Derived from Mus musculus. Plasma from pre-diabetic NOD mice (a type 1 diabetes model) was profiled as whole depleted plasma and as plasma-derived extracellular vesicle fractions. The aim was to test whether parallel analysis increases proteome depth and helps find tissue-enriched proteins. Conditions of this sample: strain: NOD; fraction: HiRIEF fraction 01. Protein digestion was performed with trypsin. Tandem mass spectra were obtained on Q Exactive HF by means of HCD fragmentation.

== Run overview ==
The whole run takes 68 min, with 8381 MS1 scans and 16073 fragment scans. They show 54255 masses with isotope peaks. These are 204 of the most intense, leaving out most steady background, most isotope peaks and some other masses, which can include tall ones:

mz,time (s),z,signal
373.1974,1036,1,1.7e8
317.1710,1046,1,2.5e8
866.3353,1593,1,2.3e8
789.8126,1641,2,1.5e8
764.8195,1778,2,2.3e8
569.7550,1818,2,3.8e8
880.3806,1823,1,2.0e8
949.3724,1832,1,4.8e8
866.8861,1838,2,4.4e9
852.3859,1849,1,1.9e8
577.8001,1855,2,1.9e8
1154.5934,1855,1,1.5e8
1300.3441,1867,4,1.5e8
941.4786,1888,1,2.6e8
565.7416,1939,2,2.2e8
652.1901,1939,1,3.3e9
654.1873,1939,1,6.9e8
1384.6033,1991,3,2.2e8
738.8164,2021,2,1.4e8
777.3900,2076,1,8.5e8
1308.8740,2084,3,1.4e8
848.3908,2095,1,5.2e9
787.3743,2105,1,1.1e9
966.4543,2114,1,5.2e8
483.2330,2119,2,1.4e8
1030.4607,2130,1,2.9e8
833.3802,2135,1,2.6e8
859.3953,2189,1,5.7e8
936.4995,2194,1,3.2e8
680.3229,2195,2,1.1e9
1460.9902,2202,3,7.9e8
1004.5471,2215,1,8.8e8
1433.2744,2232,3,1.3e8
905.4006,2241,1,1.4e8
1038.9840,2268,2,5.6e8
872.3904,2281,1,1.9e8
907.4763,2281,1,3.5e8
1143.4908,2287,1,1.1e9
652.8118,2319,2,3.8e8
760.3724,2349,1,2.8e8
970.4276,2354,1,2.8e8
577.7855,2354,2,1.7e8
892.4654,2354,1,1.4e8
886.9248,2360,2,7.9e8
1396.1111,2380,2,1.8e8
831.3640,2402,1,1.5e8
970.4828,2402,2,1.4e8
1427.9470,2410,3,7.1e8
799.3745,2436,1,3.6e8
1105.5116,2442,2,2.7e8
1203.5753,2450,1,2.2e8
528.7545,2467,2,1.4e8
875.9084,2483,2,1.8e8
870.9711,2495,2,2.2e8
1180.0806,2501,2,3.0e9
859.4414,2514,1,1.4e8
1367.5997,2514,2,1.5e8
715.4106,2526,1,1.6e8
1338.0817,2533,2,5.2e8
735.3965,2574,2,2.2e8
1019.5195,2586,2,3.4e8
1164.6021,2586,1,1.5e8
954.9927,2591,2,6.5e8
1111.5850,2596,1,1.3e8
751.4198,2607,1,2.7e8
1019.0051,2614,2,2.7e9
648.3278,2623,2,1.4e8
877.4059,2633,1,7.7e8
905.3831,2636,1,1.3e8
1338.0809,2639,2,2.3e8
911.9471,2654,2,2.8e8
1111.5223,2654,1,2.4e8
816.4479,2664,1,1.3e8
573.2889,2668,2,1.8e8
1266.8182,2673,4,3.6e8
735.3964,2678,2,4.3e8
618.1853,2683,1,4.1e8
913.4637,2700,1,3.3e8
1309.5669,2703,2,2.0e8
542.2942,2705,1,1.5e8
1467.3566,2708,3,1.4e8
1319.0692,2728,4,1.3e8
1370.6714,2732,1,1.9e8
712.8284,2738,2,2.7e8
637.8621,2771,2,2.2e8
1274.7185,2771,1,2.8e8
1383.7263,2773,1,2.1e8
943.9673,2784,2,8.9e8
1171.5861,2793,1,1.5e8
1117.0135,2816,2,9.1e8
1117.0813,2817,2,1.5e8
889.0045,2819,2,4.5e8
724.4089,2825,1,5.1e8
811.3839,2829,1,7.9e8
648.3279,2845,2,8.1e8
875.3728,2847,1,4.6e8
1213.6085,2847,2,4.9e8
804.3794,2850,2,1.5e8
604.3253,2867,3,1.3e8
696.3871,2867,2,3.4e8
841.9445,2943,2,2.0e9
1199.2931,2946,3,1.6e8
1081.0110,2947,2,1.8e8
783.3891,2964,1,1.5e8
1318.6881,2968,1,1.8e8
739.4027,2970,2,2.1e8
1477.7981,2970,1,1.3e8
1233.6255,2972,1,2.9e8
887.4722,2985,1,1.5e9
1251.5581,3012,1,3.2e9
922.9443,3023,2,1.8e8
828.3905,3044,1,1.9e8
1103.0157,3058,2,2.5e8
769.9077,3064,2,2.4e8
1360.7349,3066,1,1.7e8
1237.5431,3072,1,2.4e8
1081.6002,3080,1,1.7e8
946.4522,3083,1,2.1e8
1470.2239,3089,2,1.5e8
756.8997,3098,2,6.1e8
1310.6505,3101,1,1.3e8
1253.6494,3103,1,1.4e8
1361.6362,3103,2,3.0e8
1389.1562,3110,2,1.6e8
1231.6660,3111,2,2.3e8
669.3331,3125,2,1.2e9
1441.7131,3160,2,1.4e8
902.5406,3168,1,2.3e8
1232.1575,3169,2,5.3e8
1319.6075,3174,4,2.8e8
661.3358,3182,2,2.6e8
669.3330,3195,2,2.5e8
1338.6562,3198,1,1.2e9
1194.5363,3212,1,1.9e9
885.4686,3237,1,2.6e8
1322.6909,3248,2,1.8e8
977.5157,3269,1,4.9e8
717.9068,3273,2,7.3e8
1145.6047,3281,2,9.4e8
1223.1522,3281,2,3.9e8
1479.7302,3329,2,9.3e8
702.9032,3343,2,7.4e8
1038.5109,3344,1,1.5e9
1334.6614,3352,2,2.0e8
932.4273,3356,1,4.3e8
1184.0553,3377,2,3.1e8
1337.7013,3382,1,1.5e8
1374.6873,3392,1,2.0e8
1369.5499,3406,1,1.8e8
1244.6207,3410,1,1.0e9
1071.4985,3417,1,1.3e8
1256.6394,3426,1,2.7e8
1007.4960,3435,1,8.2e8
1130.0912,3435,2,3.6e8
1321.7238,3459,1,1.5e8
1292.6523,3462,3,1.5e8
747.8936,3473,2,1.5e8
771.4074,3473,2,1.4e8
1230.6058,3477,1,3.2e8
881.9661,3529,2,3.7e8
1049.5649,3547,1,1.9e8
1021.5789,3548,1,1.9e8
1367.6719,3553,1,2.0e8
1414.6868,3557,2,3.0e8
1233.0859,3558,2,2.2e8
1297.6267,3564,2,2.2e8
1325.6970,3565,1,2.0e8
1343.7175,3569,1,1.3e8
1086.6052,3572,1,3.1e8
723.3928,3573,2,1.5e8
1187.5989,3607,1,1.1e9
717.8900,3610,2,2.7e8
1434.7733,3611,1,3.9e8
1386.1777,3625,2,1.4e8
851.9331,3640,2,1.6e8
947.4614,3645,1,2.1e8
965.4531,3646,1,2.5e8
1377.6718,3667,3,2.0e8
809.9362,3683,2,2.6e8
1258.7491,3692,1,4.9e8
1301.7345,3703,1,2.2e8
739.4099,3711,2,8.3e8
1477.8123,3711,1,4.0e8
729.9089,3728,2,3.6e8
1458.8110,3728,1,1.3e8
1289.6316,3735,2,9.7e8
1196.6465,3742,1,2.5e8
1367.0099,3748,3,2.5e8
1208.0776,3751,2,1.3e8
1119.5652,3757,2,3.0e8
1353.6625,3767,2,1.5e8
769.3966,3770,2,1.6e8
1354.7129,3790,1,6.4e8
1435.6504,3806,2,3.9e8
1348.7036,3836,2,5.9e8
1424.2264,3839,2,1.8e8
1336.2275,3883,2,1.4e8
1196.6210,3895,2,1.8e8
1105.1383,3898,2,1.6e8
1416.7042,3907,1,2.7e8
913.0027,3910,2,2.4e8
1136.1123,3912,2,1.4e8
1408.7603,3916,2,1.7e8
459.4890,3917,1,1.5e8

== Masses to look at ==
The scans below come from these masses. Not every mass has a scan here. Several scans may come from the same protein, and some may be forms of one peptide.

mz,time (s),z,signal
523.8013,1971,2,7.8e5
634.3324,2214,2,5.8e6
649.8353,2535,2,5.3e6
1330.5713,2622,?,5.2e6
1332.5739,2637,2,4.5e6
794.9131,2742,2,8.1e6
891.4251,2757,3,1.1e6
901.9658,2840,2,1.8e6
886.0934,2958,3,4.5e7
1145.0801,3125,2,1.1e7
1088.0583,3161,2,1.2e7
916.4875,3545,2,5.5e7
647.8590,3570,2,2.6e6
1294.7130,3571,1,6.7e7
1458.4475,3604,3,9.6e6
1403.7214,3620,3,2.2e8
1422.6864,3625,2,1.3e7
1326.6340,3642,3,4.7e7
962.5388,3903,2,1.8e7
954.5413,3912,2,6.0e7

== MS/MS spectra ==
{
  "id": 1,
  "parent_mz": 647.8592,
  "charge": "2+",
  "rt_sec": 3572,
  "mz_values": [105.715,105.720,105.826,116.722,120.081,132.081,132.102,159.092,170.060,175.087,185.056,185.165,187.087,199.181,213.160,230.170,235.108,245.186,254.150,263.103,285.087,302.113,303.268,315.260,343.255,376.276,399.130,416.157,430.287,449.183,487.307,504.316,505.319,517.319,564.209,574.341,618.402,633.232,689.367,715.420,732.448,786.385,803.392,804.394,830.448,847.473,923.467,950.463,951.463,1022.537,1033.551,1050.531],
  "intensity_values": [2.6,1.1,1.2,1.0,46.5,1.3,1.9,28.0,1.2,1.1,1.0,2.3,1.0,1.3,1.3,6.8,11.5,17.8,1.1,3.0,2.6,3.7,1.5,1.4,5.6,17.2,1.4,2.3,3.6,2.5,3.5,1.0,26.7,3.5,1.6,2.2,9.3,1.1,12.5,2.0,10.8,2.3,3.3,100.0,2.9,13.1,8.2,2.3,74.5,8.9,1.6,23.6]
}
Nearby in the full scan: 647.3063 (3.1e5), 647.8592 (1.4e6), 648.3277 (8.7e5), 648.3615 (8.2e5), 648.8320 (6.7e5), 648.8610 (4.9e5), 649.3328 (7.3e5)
Putative peptide: (tmt)-LSSGDDFVLL (99%)
Source protein: Complement C4-B (C4b, P01029) (or a close relative)
Annotation:
120.08: imm F
132.10: y1
185.17: int(VL-28)
213.16: int(VL)
230.17: intact tag
235.11: int(DF-28)
245.19: y2
263.10: int(DF)
315.26: a1
343.26: b1
430.29: b2
517.32: b3
574.34: b4
689.37: b5
786.39: b6-18
804.39: b6
923.47: a7
951.46: b7
1022.54: a8
1050.53: b8

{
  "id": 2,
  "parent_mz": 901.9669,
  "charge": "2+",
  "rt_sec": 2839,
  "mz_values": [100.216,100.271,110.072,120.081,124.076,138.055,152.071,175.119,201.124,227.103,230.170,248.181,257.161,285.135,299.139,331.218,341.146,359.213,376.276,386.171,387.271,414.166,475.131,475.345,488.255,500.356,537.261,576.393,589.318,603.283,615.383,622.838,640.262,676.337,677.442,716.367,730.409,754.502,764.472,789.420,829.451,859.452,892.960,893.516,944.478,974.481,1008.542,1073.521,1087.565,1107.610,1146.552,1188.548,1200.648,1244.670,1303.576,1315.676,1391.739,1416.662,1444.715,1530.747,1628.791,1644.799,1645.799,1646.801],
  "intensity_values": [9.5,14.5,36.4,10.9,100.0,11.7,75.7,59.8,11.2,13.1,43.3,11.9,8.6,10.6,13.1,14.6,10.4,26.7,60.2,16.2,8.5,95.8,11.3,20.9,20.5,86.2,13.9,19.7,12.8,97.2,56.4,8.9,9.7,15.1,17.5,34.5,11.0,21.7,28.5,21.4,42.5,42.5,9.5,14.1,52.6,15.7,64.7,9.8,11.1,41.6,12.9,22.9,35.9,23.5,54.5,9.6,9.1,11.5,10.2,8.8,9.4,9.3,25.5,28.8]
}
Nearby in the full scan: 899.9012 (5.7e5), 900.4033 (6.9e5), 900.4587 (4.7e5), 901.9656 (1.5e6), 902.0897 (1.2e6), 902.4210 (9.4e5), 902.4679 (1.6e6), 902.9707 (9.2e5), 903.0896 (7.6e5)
Putative peptide: (tmt)-EEDLIDEDDILVR (99%)
Source protein: Complement C4-B (C4b, P01029)
Annotation:
175.12: y1
230.17: intact tag
257.16: y2-17
331.22: a1
359.21: b1
387.27: y3
475.13: int(DEDD)
488.26: b2
500.36: y4
603.28: b3
615.38: y5
716.37: b4
730.41: y6
829.45: b5
859.45: y7
892.96: p-18^2
944.48: b6
974.48: y8
1073.52: b7
1087.57: y9
1188.55: b8
1200.65: y10
1303.58: b9
1315.68: y11
1416.66: b10
1444.72: y12

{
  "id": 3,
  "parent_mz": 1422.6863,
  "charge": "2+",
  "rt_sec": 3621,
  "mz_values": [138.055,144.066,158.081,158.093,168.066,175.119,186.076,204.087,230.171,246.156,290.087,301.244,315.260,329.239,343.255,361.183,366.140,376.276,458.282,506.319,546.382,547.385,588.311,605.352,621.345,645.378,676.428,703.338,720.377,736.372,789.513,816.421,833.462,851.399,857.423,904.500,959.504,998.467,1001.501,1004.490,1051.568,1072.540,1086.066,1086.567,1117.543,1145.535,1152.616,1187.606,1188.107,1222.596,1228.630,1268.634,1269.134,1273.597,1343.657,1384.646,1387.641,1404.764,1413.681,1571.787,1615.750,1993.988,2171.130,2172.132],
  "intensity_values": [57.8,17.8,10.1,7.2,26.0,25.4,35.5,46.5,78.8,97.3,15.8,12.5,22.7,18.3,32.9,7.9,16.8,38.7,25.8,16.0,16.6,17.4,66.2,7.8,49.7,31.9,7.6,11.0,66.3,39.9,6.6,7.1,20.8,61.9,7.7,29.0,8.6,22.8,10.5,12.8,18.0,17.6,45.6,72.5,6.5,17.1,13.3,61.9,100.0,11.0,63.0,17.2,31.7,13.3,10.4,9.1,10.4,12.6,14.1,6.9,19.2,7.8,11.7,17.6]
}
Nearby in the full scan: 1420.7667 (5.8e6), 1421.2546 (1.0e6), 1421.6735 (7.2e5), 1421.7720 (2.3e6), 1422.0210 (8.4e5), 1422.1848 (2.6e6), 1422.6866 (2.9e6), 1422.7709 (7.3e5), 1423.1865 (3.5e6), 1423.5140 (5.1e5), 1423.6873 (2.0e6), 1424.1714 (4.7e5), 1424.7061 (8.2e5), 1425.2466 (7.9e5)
Putative peptide: (tmt)-IYDDDFFQNLDGVANALDNIDAR with an M+1 precursor (90%)
Source protein: Ubiquitin-like modifier-activating enzyme 1 (Uba1, Q02053)
Annotation:
158.09: y1-17
175.12: y1
230.17: intact tag
246.16: y2
315.26: a1
343.26: b1
361.18: y3
506.32: b2
588.31: y5
621.35: b3
703.34: y6
736.37: b4
816.42: y7
851.40: b5
998.47: b6
1001.50: y9
1072.54: y10
1117.54: a7
1145.54: b7
1228.63: y12
1273.60: b8
1343.66: y13
1387.64: b9
1413.68: p-17^2
1615.75: b11

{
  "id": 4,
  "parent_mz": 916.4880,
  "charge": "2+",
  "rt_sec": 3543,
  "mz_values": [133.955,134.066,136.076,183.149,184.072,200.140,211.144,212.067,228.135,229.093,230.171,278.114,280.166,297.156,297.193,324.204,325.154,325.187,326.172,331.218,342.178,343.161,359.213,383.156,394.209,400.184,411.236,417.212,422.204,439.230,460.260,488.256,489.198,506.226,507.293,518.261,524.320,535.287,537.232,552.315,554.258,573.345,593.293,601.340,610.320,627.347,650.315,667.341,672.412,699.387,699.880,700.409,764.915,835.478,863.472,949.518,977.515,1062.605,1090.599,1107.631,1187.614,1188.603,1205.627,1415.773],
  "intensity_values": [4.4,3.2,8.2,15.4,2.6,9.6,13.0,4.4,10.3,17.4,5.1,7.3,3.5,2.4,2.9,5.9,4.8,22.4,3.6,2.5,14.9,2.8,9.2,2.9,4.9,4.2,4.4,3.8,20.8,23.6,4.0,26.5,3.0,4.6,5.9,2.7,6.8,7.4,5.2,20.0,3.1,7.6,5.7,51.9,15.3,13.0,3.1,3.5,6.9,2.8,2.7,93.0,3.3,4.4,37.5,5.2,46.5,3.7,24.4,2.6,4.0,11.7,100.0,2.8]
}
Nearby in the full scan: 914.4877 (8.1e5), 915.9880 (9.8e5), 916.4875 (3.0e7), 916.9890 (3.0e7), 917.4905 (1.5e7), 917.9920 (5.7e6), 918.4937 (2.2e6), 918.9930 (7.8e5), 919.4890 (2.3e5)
Putative peptide: (tmt)-EELVYNLDPLNNLG (50%) / (tmt)-EEIVYNLDPLNNLG (50%)
Leucine and isoleucine cannot be told apart here.
Source protein: Complement C4-B (C4b, P01029) (or a close relative)
Annotation (first sequence):
136.08: imm Y
183.15: int(PL-28)
200.14: int(NL-28)
211.14: int(PL)
228.14: int(NL)
229.09: int(NN)
230.17: intact tag
278.11: int(YN)
325.19: int(PLN)
326.17: int(LDP)
331.22: a1
342.18: int(LNN)
343.16: int(NLD)
359.21: b1
400.18: y4-17
417.21: y4
439.23: int(PLNN)
460.26: a2
488.26: b2
506.23: int(YNLD)
552.32: int(PLNNL)
573.35: a3
601.34: b3
610.32: y6-17
627.35: y6
672.41: a4
700.41: b4
835.48: a5
863.47: b5
949.52: a6
977.52: b6
1062.61: a7
1090.60: b7
1187.61: b8-18
1188.60: b8-17
1205.63: b8
1415.77: b10

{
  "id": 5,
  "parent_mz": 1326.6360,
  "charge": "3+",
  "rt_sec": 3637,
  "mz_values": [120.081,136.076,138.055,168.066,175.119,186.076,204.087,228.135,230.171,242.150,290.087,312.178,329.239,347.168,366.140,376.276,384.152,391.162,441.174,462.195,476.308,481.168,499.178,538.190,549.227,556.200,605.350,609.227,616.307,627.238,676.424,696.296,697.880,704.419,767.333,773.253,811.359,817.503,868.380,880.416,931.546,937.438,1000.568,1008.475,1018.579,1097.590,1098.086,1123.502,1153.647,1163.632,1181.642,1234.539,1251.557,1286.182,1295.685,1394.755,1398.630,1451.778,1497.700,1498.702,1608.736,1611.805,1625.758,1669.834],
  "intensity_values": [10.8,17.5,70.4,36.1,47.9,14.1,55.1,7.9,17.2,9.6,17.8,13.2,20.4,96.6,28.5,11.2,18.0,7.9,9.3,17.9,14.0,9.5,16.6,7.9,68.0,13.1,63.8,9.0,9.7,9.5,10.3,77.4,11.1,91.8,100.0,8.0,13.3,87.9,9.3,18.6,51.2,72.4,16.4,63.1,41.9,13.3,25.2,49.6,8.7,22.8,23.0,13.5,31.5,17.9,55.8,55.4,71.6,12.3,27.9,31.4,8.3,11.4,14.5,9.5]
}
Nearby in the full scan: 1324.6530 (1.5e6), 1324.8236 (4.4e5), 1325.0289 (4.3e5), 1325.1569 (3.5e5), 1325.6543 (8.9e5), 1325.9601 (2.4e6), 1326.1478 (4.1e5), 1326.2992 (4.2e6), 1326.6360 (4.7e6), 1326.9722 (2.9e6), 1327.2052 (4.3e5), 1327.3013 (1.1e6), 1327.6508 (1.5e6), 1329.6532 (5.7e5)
Putative peptide: (tmt)-VFEVINSYNVGC(cam)GPGGGDDALQVFQDAGLAFSDGDR with an M+2 precursor (99%)
Source protein: Complement C4-B (C4b, P01029)
Annotation:
120.08: imm F
136.08: imm Y
175.12: y1
228.14: int(IN)
230.17: intact tag
242.15: int(LQ)
329.24: b1
347.17: y3
384.15: int(PGGGD)
391.16: int(FQD)
462.20: y4
476.31: b2
499.18: int(PGGGDD)
549.23: y5
605.35: b3
676.42: a4
696.30: y6
704.42: b4
767.33: y7
817.50: b5
880.42: y8
931.55: b6
937.44: y9
1000.57: b7-18
1008.48: y10
1018.58: b7
1123.50: y11
1153.65: a8
1163.63: b8-18
1181.64: b8
1234.54: y12-17
1251.56: y12
1295.69: b9
1394.76: b10
1398.63: y13
1451.78: b11
1497.70: y14
1498.70: y14 13C
1608.74: y15-17
1611.81: b12
1625.76: y15

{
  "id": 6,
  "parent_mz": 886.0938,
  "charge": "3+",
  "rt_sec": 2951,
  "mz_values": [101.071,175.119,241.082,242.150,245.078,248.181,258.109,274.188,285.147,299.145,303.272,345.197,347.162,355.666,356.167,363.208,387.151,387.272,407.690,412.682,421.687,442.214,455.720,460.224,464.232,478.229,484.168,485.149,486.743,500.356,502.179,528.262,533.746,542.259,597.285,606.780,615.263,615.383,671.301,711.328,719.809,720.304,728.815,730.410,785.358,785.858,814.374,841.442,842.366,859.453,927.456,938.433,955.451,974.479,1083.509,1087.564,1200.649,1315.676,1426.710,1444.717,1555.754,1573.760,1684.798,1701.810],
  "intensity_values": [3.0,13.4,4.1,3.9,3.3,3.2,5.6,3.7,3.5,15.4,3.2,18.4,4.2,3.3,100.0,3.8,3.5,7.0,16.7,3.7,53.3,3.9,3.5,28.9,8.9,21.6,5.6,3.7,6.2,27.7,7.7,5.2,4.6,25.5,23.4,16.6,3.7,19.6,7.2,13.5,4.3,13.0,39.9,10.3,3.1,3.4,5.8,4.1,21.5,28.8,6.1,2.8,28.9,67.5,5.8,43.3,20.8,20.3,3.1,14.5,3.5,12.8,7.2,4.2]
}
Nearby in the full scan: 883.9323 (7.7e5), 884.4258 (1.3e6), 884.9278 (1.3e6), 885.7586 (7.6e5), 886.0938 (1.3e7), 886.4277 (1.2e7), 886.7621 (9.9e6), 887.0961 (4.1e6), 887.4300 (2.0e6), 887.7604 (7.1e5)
Against scan 2, the neutral mass is about 853.34 Da heavier. The peaks in common include that scan's y5, y6, y7, y8, y9, y10, y11 and y12.
Putative peptide: (tmt)-N(deam)N(deam)HNMLQEEDLIDEDDILVR (99%)
Source protein: Complement C4-B (C4b, P01029)
Annotation:
101.07: imm Q
175.12: y1
242.15: int(LQ)
245.08: int(ED)
258.11: int(QE)
274.19: y2
299.15: b3^2
345.20: b1
347.16: b4-18^2
356.17: b4^2
387.15: int(QEE)
387.27: y3
412.68: b5-18^2
421.69: b5^2
442.21: b2-18
460.22: b2
478.23: b6^2
500.36: y4
502.18: int(QEED)
533.75: b7-17^2
542.26: b7^2
597.29: b3
606.78: b8^2
615.38: y5
671.30: b9^2
711.33: b4
719.81: b10-18^2
720.30: b10-17^2
728.82: b10^2
730.41: y6
785.36: b11^2
785.86: b11^2 13C
814.37: a5
841.44: y7-18
842.37: b5
859.45: y7
927.46: a6
938.43: b6-17
955.45: b6
974.48: y8
1083.51: b7
1087.56: y9
1200.65: y10
1315.68: y11
1426.71: y12-18
1444.72: y12
1555.75: y13-18
1573.76: y13
1684.80: y14-17
1701.81: y14

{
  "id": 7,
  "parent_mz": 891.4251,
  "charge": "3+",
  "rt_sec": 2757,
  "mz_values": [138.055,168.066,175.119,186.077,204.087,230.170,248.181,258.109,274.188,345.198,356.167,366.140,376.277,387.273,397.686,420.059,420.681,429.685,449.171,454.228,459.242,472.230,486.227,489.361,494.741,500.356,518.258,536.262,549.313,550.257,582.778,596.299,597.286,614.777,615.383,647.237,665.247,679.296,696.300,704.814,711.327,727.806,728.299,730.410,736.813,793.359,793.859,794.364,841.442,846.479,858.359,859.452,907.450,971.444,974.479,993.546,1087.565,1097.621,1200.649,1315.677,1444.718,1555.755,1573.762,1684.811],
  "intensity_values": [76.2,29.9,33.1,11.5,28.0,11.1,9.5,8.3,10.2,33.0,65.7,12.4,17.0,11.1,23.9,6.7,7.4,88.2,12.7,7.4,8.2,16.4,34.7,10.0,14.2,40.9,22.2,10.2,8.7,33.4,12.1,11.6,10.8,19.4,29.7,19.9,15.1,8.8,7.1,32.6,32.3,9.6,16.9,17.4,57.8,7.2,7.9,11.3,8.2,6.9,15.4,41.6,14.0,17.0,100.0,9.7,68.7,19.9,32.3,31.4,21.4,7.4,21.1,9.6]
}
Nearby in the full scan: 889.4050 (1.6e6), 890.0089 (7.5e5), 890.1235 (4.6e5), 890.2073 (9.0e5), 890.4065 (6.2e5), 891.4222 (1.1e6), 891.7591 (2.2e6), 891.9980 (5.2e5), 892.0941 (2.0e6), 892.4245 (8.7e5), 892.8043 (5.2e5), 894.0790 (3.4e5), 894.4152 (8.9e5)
Compared with scan 6, the neutral mass is about 15.99 Da heavier. Recurring here: that scan's y6, y7, y8, y9, y10, y11, y12 and y13. Shifted by that mass, divided by the ion's charge: that scan's b5 to 858.36, b5^2 to 429.69, b6 to 971.44, b6^2 to 486.23, b7^2 to 550.26.
Putative peptide: (tmt)-N(deam)NHN(deam)M(ox)LQEEDLIDEDDILVR (95%)
Source protein: Complement C4-B (C4b, P01029)
Annotation:
175.12: y1
230.17: intact tag
258.11: int(QE)
274.19: y2
345.20: b1
356.17: b4^2
387.27: y3
420.68: b5-18^2
429.69: b5^2
459.24: b2
486.23: b6^2
500.36: y4
550.26: b7^2
596.30: b3
614.78: b8^2
615.38: y5
679.30: b9^2
711.33: b4
727.81: b10-18^2
728.30: b10-17^2
730.41: y6
736.81: b10^2
793.36: b11^2
793.86: b11^2 13C
794.36: b5-64
841.44: y7-18
858.36: b5
859.45: y7
907.45: b6-64
971.44: b6
974.48: y8
1087.57: y9
1200.65: y10
1315.68: y11
1444.72: y12
1555.76: y13-18
1573.76: y13

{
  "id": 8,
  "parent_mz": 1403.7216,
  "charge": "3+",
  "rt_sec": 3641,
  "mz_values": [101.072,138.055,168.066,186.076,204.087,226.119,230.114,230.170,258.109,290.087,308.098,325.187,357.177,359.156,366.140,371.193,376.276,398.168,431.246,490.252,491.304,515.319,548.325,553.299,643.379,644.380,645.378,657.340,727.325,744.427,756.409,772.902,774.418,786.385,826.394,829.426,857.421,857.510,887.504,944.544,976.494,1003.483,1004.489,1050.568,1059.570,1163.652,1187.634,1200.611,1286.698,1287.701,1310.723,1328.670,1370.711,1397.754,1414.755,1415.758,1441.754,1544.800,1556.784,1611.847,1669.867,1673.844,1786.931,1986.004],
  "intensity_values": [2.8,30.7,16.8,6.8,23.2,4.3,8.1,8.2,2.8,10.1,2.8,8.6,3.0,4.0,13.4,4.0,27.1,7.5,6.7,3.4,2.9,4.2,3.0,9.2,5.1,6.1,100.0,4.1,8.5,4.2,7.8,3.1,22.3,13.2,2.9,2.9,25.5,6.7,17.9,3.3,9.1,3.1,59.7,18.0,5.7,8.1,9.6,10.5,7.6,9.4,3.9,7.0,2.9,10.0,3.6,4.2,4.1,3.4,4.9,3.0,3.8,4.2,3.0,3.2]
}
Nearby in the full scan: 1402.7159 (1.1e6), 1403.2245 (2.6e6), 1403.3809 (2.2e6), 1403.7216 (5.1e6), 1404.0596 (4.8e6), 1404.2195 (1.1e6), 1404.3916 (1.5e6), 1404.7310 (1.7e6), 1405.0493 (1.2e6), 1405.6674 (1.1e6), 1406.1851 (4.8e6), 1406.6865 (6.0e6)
Putative peptide: (tmt)-GGSPEEAFPVQLDLTTNPQGDTLDVSFLYLEPGDK(tmt) with an M+1 precursor (98%)
Source protein: Fetuin-B (Fetub, Q9QXC1)
Annotation:
101.07: imm Q
226.12: int(PQ)
230.17: intact tag
325.19: int(PVQ)
357.18: int(QLD)
376.28: y1
398.17: int(PQGD)
431.25: b3
491.30: y2
548.33: y3
553.30: int(PVQLD)
645.38: y4
657.34: b5
756.41: y5-18
774.42: y5
786.39: b6
829.43: a7
857.42: b7
887.50: y6
976.49: a8
1004.49: b8
1050.57: y7
1163.65: y8
1200.61: b10
1310.72: y9
1328.67: b11
1397.75: y10
1441.75: b12
1556.78: b13
1611.85: y12
1669.87: b14
1986.00: b17

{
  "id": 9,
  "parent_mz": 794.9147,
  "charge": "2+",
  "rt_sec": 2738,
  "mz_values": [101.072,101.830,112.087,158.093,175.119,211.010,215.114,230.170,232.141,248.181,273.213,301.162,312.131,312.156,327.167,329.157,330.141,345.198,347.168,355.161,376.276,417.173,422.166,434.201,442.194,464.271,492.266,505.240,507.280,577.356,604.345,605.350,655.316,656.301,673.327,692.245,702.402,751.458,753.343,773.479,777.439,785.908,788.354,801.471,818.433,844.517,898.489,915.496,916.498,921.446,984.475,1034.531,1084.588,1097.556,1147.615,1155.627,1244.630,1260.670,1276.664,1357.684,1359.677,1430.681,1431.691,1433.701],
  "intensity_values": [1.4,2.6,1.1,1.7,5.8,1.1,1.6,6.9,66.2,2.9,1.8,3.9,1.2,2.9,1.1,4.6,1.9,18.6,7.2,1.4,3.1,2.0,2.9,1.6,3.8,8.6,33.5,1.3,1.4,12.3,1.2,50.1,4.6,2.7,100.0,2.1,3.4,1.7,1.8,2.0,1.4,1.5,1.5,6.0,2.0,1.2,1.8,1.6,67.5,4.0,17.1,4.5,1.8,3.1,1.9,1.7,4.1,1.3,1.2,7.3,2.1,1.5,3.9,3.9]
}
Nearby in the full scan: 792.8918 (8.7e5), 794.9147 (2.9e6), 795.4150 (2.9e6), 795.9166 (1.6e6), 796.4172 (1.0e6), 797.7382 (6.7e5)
Putative peptide: (tmt)-DFLPVDPAASN(deam)GR (99%)
Source protein: Receptor-type tyrosine-protein phosphatase F (Ptprf, A2A8L5)
Annotation:
112.09: imm R-17
158.09: y1-17
175.12: y1
215.11: y2-17
230.17: intact tag
232.14: y2
312.16: int(PVD)
327.17: int(PAAS)
329.16: y3-18
330.14: y3-17
345.20: b1
347.17: y3
355.16: int(DPAA)
417.17: y4-17
434.20: y4
442.19: int(PAASN(deam))
464.27: a2
492.27: b2
505.24: y5
577.36: a3
605.35: b3
655.32: y7-18
656.30: y7-17
673.33: y7
702.40: b4
773.48: a5
785.91: p-18^2
788.35: y8
801.47: b5
898.49: b6-18
916.50: b6
984.48: y10
1084.59: b8
1097.56: y11
1155.63: b9
1244.63: y12
1357.68: b11

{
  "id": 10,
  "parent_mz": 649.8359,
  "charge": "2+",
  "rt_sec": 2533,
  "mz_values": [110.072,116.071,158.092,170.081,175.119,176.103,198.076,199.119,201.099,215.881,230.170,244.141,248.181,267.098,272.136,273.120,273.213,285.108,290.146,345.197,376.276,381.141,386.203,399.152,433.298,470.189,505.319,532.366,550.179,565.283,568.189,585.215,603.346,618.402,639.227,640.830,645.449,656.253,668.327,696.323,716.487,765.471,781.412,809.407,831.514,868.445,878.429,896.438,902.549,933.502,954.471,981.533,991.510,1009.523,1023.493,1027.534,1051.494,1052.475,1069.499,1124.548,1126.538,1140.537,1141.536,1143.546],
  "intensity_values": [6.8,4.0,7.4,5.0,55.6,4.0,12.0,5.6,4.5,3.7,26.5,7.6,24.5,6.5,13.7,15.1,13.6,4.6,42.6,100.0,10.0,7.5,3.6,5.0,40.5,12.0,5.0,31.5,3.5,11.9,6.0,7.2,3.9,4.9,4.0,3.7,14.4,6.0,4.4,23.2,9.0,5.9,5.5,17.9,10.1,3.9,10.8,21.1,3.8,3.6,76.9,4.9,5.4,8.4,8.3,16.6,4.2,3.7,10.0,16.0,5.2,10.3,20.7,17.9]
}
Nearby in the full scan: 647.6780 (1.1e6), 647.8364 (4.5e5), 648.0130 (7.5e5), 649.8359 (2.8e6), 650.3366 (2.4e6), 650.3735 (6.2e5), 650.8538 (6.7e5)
Putative peptide: (tmt)-DGYMLSLN(deam)R (99%)
Source protein: Fetuin-B (Fetub, Q9QXC1)
Annotation:
158.09: y1-17
175.12: y1
230.17: intact tag
272.14: y2-18
273.12: y2-17
290.15: y2
345.20: b1
386.20: y3-17
565.28: b3
603.35: y5
640.83: p-18^2
668.33: a4
696.32: b4
781.41: a5
809.41: b5
868.45: a6
878.43: b6-18
896.44: b6
954.47: y8
981.53: a7
991.51: b7-18
1009.52: b7
1124.55: b8

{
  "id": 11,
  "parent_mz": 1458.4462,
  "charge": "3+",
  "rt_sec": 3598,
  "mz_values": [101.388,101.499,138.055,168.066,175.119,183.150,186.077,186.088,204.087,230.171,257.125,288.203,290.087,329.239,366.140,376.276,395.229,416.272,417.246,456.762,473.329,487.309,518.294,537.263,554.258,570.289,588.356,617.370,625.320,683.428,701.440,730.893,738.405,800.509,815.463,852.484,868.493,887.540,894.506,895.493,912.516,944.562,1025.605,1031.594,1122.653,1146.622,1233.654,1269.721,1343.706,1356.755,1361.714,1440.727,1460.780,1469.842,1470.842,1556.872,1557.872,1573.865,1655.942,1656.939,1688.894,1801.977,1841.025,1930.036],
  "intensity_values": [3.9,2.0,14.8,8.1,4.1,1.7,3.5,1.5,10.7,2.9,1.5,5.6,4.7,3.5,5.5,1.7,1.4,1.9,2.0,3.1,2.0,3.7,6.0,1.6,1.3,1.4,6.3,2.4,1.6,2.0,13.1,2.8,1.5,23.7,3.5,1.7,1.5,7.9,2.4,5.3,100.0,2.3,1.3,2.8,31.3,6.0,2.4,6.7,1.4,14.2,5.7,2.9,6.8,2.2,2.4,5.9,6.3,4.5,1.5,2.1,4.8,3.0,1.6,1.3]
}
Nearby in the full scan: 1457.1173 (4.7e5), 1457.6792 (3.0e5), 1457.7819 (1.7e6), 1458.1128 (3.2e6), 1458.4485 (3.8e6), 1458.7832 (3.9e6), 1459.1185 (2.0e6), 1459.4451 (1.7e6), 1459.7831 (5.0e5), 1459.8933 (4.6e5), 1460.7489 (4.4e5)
Putative peptide: (tmt)-VSATLVSGSDSQVLDIQQSTN(deam)GIGQVSISFPIPPTVTELR with an M+2 precursor (80%)
Source protein: Complement C4-B (C4b, P01029), if the peptide is right
Annotation:
175.12: y1
186.09: int(GQ)
230.17: intact tag
257.13: int(QQ)
288.20: y2
329.24: b1
395.23: int(PPTV)
416.27: b2
417.25: y3
456.76: y8^2
487.31: b3
518.29: y4
588.36: b4
625.32: int(PPTVTE)
683.43: b5-18
701.44: b5
800.51: b6
815.46: y7
887.54: b7
894.51: y8-18
895.49: y8-17
912.52: y8
944.56: b8
1025.61: y9
1031.59: b9
1122.65: y10
1146.62: b10
1233.65: b11
1269.72: y11
1343.71: b12-18
1356.76: y12
1361.71: b12
1460.78: b13
1469.84: y13
1470.84: y13 13C
1556.87: y14
1557.87: y14 13C
1573.87: b14
1655.94: y15
1656.94: y15 13C
1688.89: b15
1801.98: b16
1841.03: y17
1930.04: b17

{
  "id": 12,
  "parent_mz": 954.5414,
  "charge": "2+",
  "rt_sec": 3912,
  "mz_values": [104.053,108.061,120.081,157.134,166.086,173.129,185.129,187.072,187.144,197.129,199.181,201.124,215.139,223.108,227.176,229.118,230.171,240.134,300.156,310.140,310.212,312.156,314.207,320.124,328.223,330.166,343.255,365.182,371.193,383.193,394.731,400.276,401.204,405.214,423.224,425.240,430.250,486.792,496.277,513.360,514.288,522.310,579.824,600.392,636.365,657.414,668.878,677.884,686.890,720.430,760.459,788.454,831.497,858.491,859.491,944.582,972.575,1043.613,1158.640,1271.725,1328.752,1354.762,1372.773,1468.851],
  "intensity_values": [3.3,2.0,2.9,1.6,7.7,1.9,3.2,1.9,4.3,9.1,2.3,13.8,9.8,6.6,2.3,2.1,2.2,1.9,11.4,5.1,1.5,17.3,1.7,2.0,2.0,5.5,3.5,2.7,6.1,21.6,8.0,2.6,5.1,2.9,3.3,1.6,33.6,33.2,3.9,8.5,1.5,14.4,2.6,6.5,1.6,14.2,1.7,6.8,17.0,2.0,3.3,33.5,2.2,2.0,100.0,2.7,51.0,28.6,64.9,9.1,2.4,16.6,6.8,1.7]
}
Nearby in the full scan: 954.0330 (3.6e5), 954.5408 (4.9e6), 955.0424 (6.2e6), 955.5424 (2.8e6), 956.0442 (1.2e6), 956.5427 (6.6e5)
Putative peptide: (tmt)-LGLSGMAIADITLLSGF (99%)
Source protein: Complement C4-B (C4b, P01029) (or a close relative)
Annotation:
104.05: imm M
120.08: imm F
157.13: int(AI-28)
166.09: y1
173.13: int(LS-28)
185.13: int(AI)
187.07: int(AD)
187.14: int(IT-28)
197.13: int(IT-18)
199.18: int(LL-28)
201.12: int(LS)
215.14: int(IT)
223.11: y2
227.18: int(LL)
229.12: int(DI)
230.17: intact tag
300.16: int(IAD)
310.14: y3
310.21: int(ITL-18)
312.16: int(DIT-18)
314.21: int(LLS)
328.22: int(ITL)
330.17: int(DIT)
343.26: b1
371.19: int(AIAD)
400.28: b2
401.20: int(ADIT)
405.21: y4-18
423.22: y4
513.36: b3
600.39: b4
657.41: b5
760.46: a6
788.45: b6
831.50: a7
859.49: b7
944.58: a8
972.58: b8
1043.61: b9
1158.64: b10
1271.73: b11
1354.76: b12-18
1372.77: b12

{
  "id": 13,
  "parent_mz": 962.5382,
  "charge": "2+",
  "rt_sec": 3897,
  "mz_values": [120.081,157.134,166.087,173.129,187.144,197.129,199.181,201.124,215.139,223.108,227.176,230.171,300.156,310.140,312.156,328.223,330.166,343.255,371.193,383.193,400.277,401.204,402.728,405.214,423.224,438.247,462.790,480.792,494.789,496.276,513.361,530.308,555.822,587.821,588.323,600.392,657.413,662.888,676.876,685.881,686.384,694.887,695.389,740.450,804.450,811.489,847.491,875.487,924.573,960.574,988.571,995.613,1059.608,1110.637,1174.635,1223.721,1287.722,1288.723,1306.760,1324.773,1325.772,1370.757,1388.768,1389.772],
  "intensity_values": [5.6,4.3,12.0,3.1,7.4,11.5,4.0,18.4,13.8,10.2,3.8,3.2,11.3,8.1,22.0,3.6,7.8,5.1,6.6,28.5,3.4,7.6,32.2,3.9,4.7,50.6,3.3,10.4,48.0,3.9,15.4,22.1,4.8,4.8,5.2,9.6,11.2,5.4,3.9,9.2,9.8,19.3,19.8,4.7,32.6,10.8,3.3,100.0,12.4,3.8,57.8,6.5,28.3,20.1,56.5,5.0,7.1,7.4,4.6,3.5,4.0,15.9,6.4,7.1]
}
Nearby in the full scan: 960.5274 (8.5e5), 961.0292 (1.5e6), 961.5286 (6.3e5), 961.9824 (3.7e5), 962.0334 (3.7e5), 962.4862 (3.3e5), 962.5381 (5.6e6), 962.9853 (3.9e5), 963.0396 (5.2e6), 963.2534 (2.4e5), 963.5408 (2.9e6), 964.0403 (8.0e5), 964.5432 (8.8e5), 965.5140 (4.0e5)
Relative to scan 12, this peptide measures about 15.99 Da heavier. Recurring here: that scan's b2, b3, b4, b5, y1, y2, y3 and y4. Moved by the same mass: that scan's b6 to 804.45, b7 to 875.49, b8 to 988.57, b9 to 1059.61, b10 to 1174.64.
Putative peptide: (tmt)-LGLSGM(ox)AIADITLLSGF (99%)
Source protein: Complement C4-B (C4b, P01029) (or a close relative)
Annotation:
120.08: imm F
166.09: y1
173.13: int(LS-28)
187.14: int(IT-28)
197.13: int(IT-18)
199.18: int(LL-28)
201.12: int(LS)
215.14: int(IT)
223.11: y2
227.18: int(LL)
230.17: intact tag
300.16: int(IAD)
310.14: y3
312.16: int(DIT-18)
328.22: int(ITL)
330.17: int(DIT)
343.26: b1
371.19: int(AIAD)
400.28: b2
401.20: int(ADIT)
405.21: y4-18
423.22: y4
513.36: b3
600.39: b4
657.41: b5
740.45: b6-64
804.45: b6
811.49: b7-64
847.49: a7
875.49: b7
924.57: b8-64
960.57: a8
988.57: b8
995.61: b9-64
1059.61: b9
1110.64: b10-64
1174.64: b10
1223.72: b11-64
1287.72: b11
1288.72: b11 13C
1324.77: b12-64
1325.77: b12-64 13C
1370.76: b12-18
1388.77: b12
1389.77: b12 13C

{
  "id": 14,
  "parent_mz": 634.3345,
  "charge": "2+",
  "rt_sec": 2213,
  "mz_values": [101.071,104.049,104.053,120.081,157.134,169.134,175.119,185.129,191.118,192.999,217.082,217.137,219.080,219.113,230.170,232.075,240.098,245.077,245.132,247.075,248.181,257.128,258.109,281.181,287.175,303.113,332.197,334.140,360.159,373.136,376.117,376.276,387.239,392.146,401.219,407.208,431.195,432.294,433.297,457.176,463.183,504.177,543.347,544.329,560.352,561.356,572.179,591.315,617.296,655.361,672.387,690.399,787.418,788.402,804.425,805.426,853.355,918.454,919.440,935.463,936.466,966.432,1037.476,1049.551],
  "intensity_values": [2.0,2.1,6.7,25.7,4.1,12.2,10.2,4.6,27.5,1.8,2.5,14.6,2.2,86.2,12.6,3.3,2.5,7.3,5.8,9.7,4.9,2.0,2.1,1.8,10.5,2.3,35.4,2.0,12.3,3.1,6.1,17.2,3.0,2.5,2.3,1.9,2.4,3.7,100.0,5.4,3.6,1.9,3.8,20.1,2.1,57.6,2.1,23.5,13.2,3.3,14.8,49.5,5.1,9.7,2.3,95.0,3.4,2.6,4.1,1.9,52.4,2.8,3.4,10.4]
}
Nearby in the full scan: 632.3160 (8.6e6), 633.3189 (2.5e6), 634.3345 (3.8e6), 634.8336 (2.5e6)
Putative peptide: FALMDEQGK(tmt) (99%)
Source protein: Complement C4-B (C4b, P01029) (or a close relative)
Annotation:
101.07: imm Q
104.05: imm M
120.08: imm F
157.13: int(AL-28)
185.13: int(AL)
191.12: a2
217.08: int(DE-28)
217.14: int(LM-28)
219.08: int(MD-28)
219.11: b2
230.17: intact tag
240.10: int(EQ-18)
245.08: int(DE)
245.13: int(LM)
247.08: int(MD)
258.11: int(EQ)
332.20: b3
360.16: int(LMD)
373.14: int(DEQ)
376.12: int(MDE)
376.28: y1
431.20: int(ALMD)
433.30: y2
504.18: int(MDEQ)
543.35: y3-18
544.33: y3-17
561.36: y3
672.39: y4-18
690.40: y4
787.42: y5-18
788.40: y5-17
805.43: y5
918.45: y6-18
919.44: y6-17
936.47: y6
1049.55: y7

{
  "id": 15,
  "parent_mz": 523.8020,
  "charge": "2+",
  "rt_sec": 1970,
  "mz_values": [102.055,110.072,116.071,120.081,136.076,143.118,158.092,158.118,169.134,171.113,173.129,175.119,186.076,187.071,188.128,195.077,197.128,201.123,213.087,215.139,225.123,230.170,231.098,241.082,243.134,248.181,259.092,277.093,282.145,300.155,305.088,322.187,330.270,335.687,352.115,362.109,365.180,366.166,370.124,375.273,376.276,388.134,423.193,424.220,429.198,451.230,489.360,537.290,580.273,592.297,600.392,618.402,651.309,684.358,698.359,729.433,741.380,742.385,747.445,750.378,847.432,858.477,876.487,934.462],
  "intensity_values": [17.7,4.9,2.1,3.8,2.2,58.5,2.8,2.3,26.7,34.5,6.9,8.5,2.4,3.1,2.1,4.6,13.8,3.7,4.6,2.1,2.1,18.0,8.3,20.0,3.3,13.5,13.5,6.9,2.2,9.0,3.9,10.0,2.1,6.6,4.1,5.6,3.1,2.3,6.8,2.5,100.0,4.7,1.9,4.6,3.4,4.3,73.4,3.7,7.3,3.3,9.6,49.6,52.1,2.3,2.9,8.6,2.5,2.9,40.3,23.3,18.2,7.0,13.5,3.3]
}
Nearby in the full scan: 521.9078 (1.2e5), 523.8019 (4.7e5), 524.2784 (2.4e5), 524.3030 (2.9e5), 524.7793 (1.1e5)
Putative peptide: GLEEELK(tmt) (98%)
Source protein: Complement C4-B (C4b, P01029) (or a close relative)
Annotation:
102.06: imm E
143.12: a2
171.11: b2
215.14: int(LE-28)
225.12: int(LE-18)
230.17: intact tag
231.10: int(EE-28)
241.08: int(EE-18)
243.13: int(LE)
259.09: int(EE)
282.15: b3-18
300.16: b3
370.12: int(EEE-18)
376.28: y1
388.13: int(EEE)
429.20: b4
489.36: y2
600.39: y3-18
618.40: y3
729.43: y4-18
747.45: y4
858.48: y5-18
876.49: y5

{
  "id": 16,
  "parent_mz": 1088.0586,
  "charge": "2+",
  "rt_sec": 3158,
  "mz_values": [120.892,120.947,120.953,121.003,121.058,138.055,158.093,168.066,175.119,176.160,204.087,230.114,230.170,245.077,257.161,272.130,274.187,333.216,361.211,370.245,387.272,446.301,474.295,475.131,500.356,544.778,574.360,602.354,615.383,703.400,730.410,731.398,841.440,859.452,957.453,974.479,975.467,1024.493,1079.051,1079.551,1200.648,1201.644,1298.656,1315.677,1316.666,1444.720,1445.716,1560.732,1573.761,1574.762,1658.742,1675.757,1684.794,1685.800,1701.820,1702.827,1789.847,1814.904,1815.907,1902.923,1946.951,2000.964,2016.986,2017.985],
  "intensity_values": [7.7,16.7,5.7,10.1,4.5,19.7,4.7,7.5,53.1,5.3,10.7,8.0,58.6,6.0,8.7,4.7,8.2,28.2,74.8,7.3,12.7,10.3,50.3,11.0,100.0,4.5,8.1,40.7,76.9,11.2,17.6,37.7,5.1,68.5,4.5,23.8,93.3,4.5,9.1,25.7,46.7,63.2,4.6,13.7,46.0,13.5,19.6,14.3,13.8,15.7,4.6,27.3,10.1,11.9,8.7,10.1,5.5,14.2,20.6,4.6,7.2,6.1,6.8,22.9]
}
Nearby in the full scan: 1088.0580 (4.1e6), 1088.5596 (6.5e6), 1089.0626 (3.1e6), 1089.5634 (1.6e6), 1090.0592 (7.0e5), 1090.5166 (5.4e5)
Compared with scan 2, the neutral mass is about 372.18 Da heavier. Shared peaks include scan 2's y4, y5, y6, y7, y8, y10, y11 and y12. Shifted by that mass: that scan's b1 to 731.40 (b4 here), b3 to 975.47 (b6 here), b5 to 1201.64 (b8 here), b6 to 1316.67 (b9 here), b7 to 1445.72 (b10 here).
Putative peptide: (tmt)-MLQEEDLIDEDDILVR (99%)
Source protein: Complement C4-B (C4b, P01029)
Annotation:
158.09: y1-17
175.12: y1
230.17: intact tag
245.08: int(ED)
257.16: y2-17
274.19: y2
333.22: a1
361.21: b1
370.25: y3-17
387.27: y3
446.30: a2
474.30: b2
475.13: int(DEDD)
500.36: y4
574.36: a3
602.35: b3
615.38: y5
703.40: a4
730.41: y6
731.40: b4
841.44: y7-18
859.45: y7
957.45: b6-18
974.48: y8
975.47: b6
1079.05: p-18^2
1079.55: p-17^2
1200.65: y10
1201.64: b8
1298.66: b9-18
1315.68: y11
1316.67: b9
1444.72: y12
1445.72: b10
1560.73: b11
1573.76: y13
1574.76: y13 13C
1658.74: b12-17
1675.76: b12
1684.79: y14-17
1685.80: y14-17 13C
1701.82: y14
1702.83: y14 13C
1814.90: y15
1815.91: y15 13C

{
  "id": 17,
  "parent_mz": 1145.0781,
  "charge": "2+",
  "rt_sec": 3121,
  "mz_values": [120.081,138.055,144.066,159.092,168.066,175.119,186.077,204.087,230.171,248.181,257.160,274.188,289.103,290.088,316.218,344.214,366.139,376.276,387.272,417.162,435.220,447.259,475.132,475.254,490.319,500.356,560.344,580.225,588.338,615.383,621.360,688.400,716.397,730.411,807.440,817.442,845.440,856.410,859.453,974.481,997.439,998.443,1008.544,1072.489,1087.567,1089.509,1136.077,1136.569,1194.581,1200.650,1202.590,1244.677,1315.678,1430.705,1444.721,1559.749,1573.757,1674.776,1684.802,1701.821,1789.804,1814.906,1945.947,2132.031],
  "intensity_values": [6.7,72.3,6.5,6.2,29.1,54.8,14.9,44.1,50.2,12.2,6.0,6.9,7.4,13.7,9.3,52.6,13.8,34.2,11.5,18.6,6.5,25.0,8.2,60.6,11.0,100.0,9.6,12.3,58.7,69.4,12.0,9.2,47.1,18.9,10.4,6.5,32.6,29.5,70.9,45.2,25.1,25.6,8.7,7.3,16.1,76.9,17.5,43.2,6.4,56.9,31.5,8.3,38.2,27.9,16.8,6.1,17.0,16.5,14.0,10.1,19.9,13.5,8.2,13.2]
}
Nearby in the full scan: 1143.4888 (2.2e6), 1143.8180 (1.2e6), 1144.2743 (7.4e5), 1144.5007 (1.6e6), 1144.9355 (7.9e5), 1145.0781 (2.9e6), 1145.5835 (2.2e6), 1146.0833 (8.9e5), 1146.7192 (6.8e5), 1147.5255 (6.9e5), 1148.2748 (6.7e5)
Compared with scan 16, the neutral mass is about 114.04 Da heavier. The peaks in common include scan 16's y5, y6, y7, y10, y12, y13, y14 and y15. Shifted by that mass: scan 16's b1 to 475.25 (b2 here), b2 to 588.34 (b3 here), b3 to 716.40 (b4 here), b4 to 845.44 (b5 here), b6 to 1089.51 (b7 here).
Putative peptide: (tmt)-NMLQEEDLIDEDDILVR (99%)
Source protein: Complement C4-B (C4b, P01029)
Annotation:
175.12: y1
230.17: intact tag
257.16: y2-17
274.19: y2
316.22: a1
344.21: b1
387.27: y3
447.26: a2
475.13: int(DEDD)
475.25: b2
500.36: y4
560.34: a3
588.34: b3
615.38: y5
688.40: a4
716.40: b4
730.41: y6
817.44: a5
845.44: b5
859.45: y7
974.48: b6
1072.49: b7-17
1087.57: y9
1089.51: b7
1136.08: p-18^2
1136.57: p-17^2
1200.65: y10
1202.59: b8
1315.68: b9
1430.71: b10
1444.72: y12
1559.75: b11
1573.76: y13
1674.78: b12
1684.80: y14-17
1701.82: y14
1789.80: b13
1814.91: y15
1945.95: y16

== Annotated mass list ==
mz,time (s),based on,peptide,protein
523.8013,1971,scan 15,GLEEELK(tmt),C4b (or a close relative)
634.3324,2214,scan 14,FALMDEQGK(tmt),C4b (or a close relative)
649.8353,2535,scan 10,(tmt)-DGYMLSLN(deam)R,Fetub
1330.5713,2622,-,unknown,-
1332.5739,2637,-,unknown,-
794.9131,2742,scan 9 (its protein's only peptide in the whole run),(tmt)-DFLPVDPAASN(deam)GR,Ptprf (rests on one peptide)
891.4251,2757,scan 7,(tmt)-N(deam)NHN(deam)M(ox)LQEEDLIDEDDILVR,C4b
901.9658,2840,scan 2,(tmt)-EEDLIDEDDILVR,C4b
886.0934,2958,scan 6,(tmt)-N(deam)N(deam)HNMLQEEDLIDEDDILVR,C4b
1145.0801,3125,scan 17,(tmt)-NMLQEEDLIDEDDILVR,C4b
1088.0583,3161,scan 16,(tmt)-MLQEEDLIDEDDILVR,C4b
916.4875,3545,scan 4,(tmt)-EELVYNLDPLNNLG (I or L uncertain),C4b (or a close relative)
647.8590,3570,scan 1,(tmt)-LSSGDDFVLL,C4b (or a close relative)
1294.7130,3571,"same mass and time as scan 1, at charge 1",(tmt)-LSSGDDFVLL,C4b (or a close relative)
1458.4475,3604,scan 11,(tmt)-VSATLVSGSDSQVLDIQQSTN(deam)GIGQVSISFPIPPTVTELR with an M+2 precursor (uncertain),"C4b, if the peptide is right"
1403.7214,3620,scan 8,(tmt)-GGSPEEAFPVQLDLTTNPQGDTLDVSFLYLEPGDK(tmt) with an M+1 precursor,Fetub
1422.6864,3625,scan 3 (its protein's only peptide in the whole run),(tmt)-IYDDDFFQNLDGVANALDNIDAR with an M+1 precursor,Uba1 (rests on one peptide)
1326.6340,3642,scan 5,(tmt)-VFEVINSYNVGC(cam)GPGGGDDALQVFQDAGLAFSDGDR with an M+2 precursor,C4b
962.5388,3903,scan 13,(tmt)-LGLSGM(ox)AIADITLLSGF,C4b (or a close relative)
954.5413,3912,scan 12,(tmt)-LGLSGMAIADITLLSGF,C4b (or a close relative)

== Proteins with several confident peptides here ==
- Scans 1, 2, 4, 5, 6, 7, 12, 13, 14, 15, 16 and 17: 10 peptides of Complement C4-B (C4b, P01029). These scans cover residues 74-83, 282-290, 622-657, 754-773, 938-951, 1349-1355 and 1472-1488 of its 1738 residues. 5 of the peptides could also come from a close relative. Scan 11 may belong here too.
- Scans 8 and 10: 2 peptides of Fetuin-B (Fetub, Q9QXC1). These scans cover residues 61-69 and 323-357 of its 388 residues.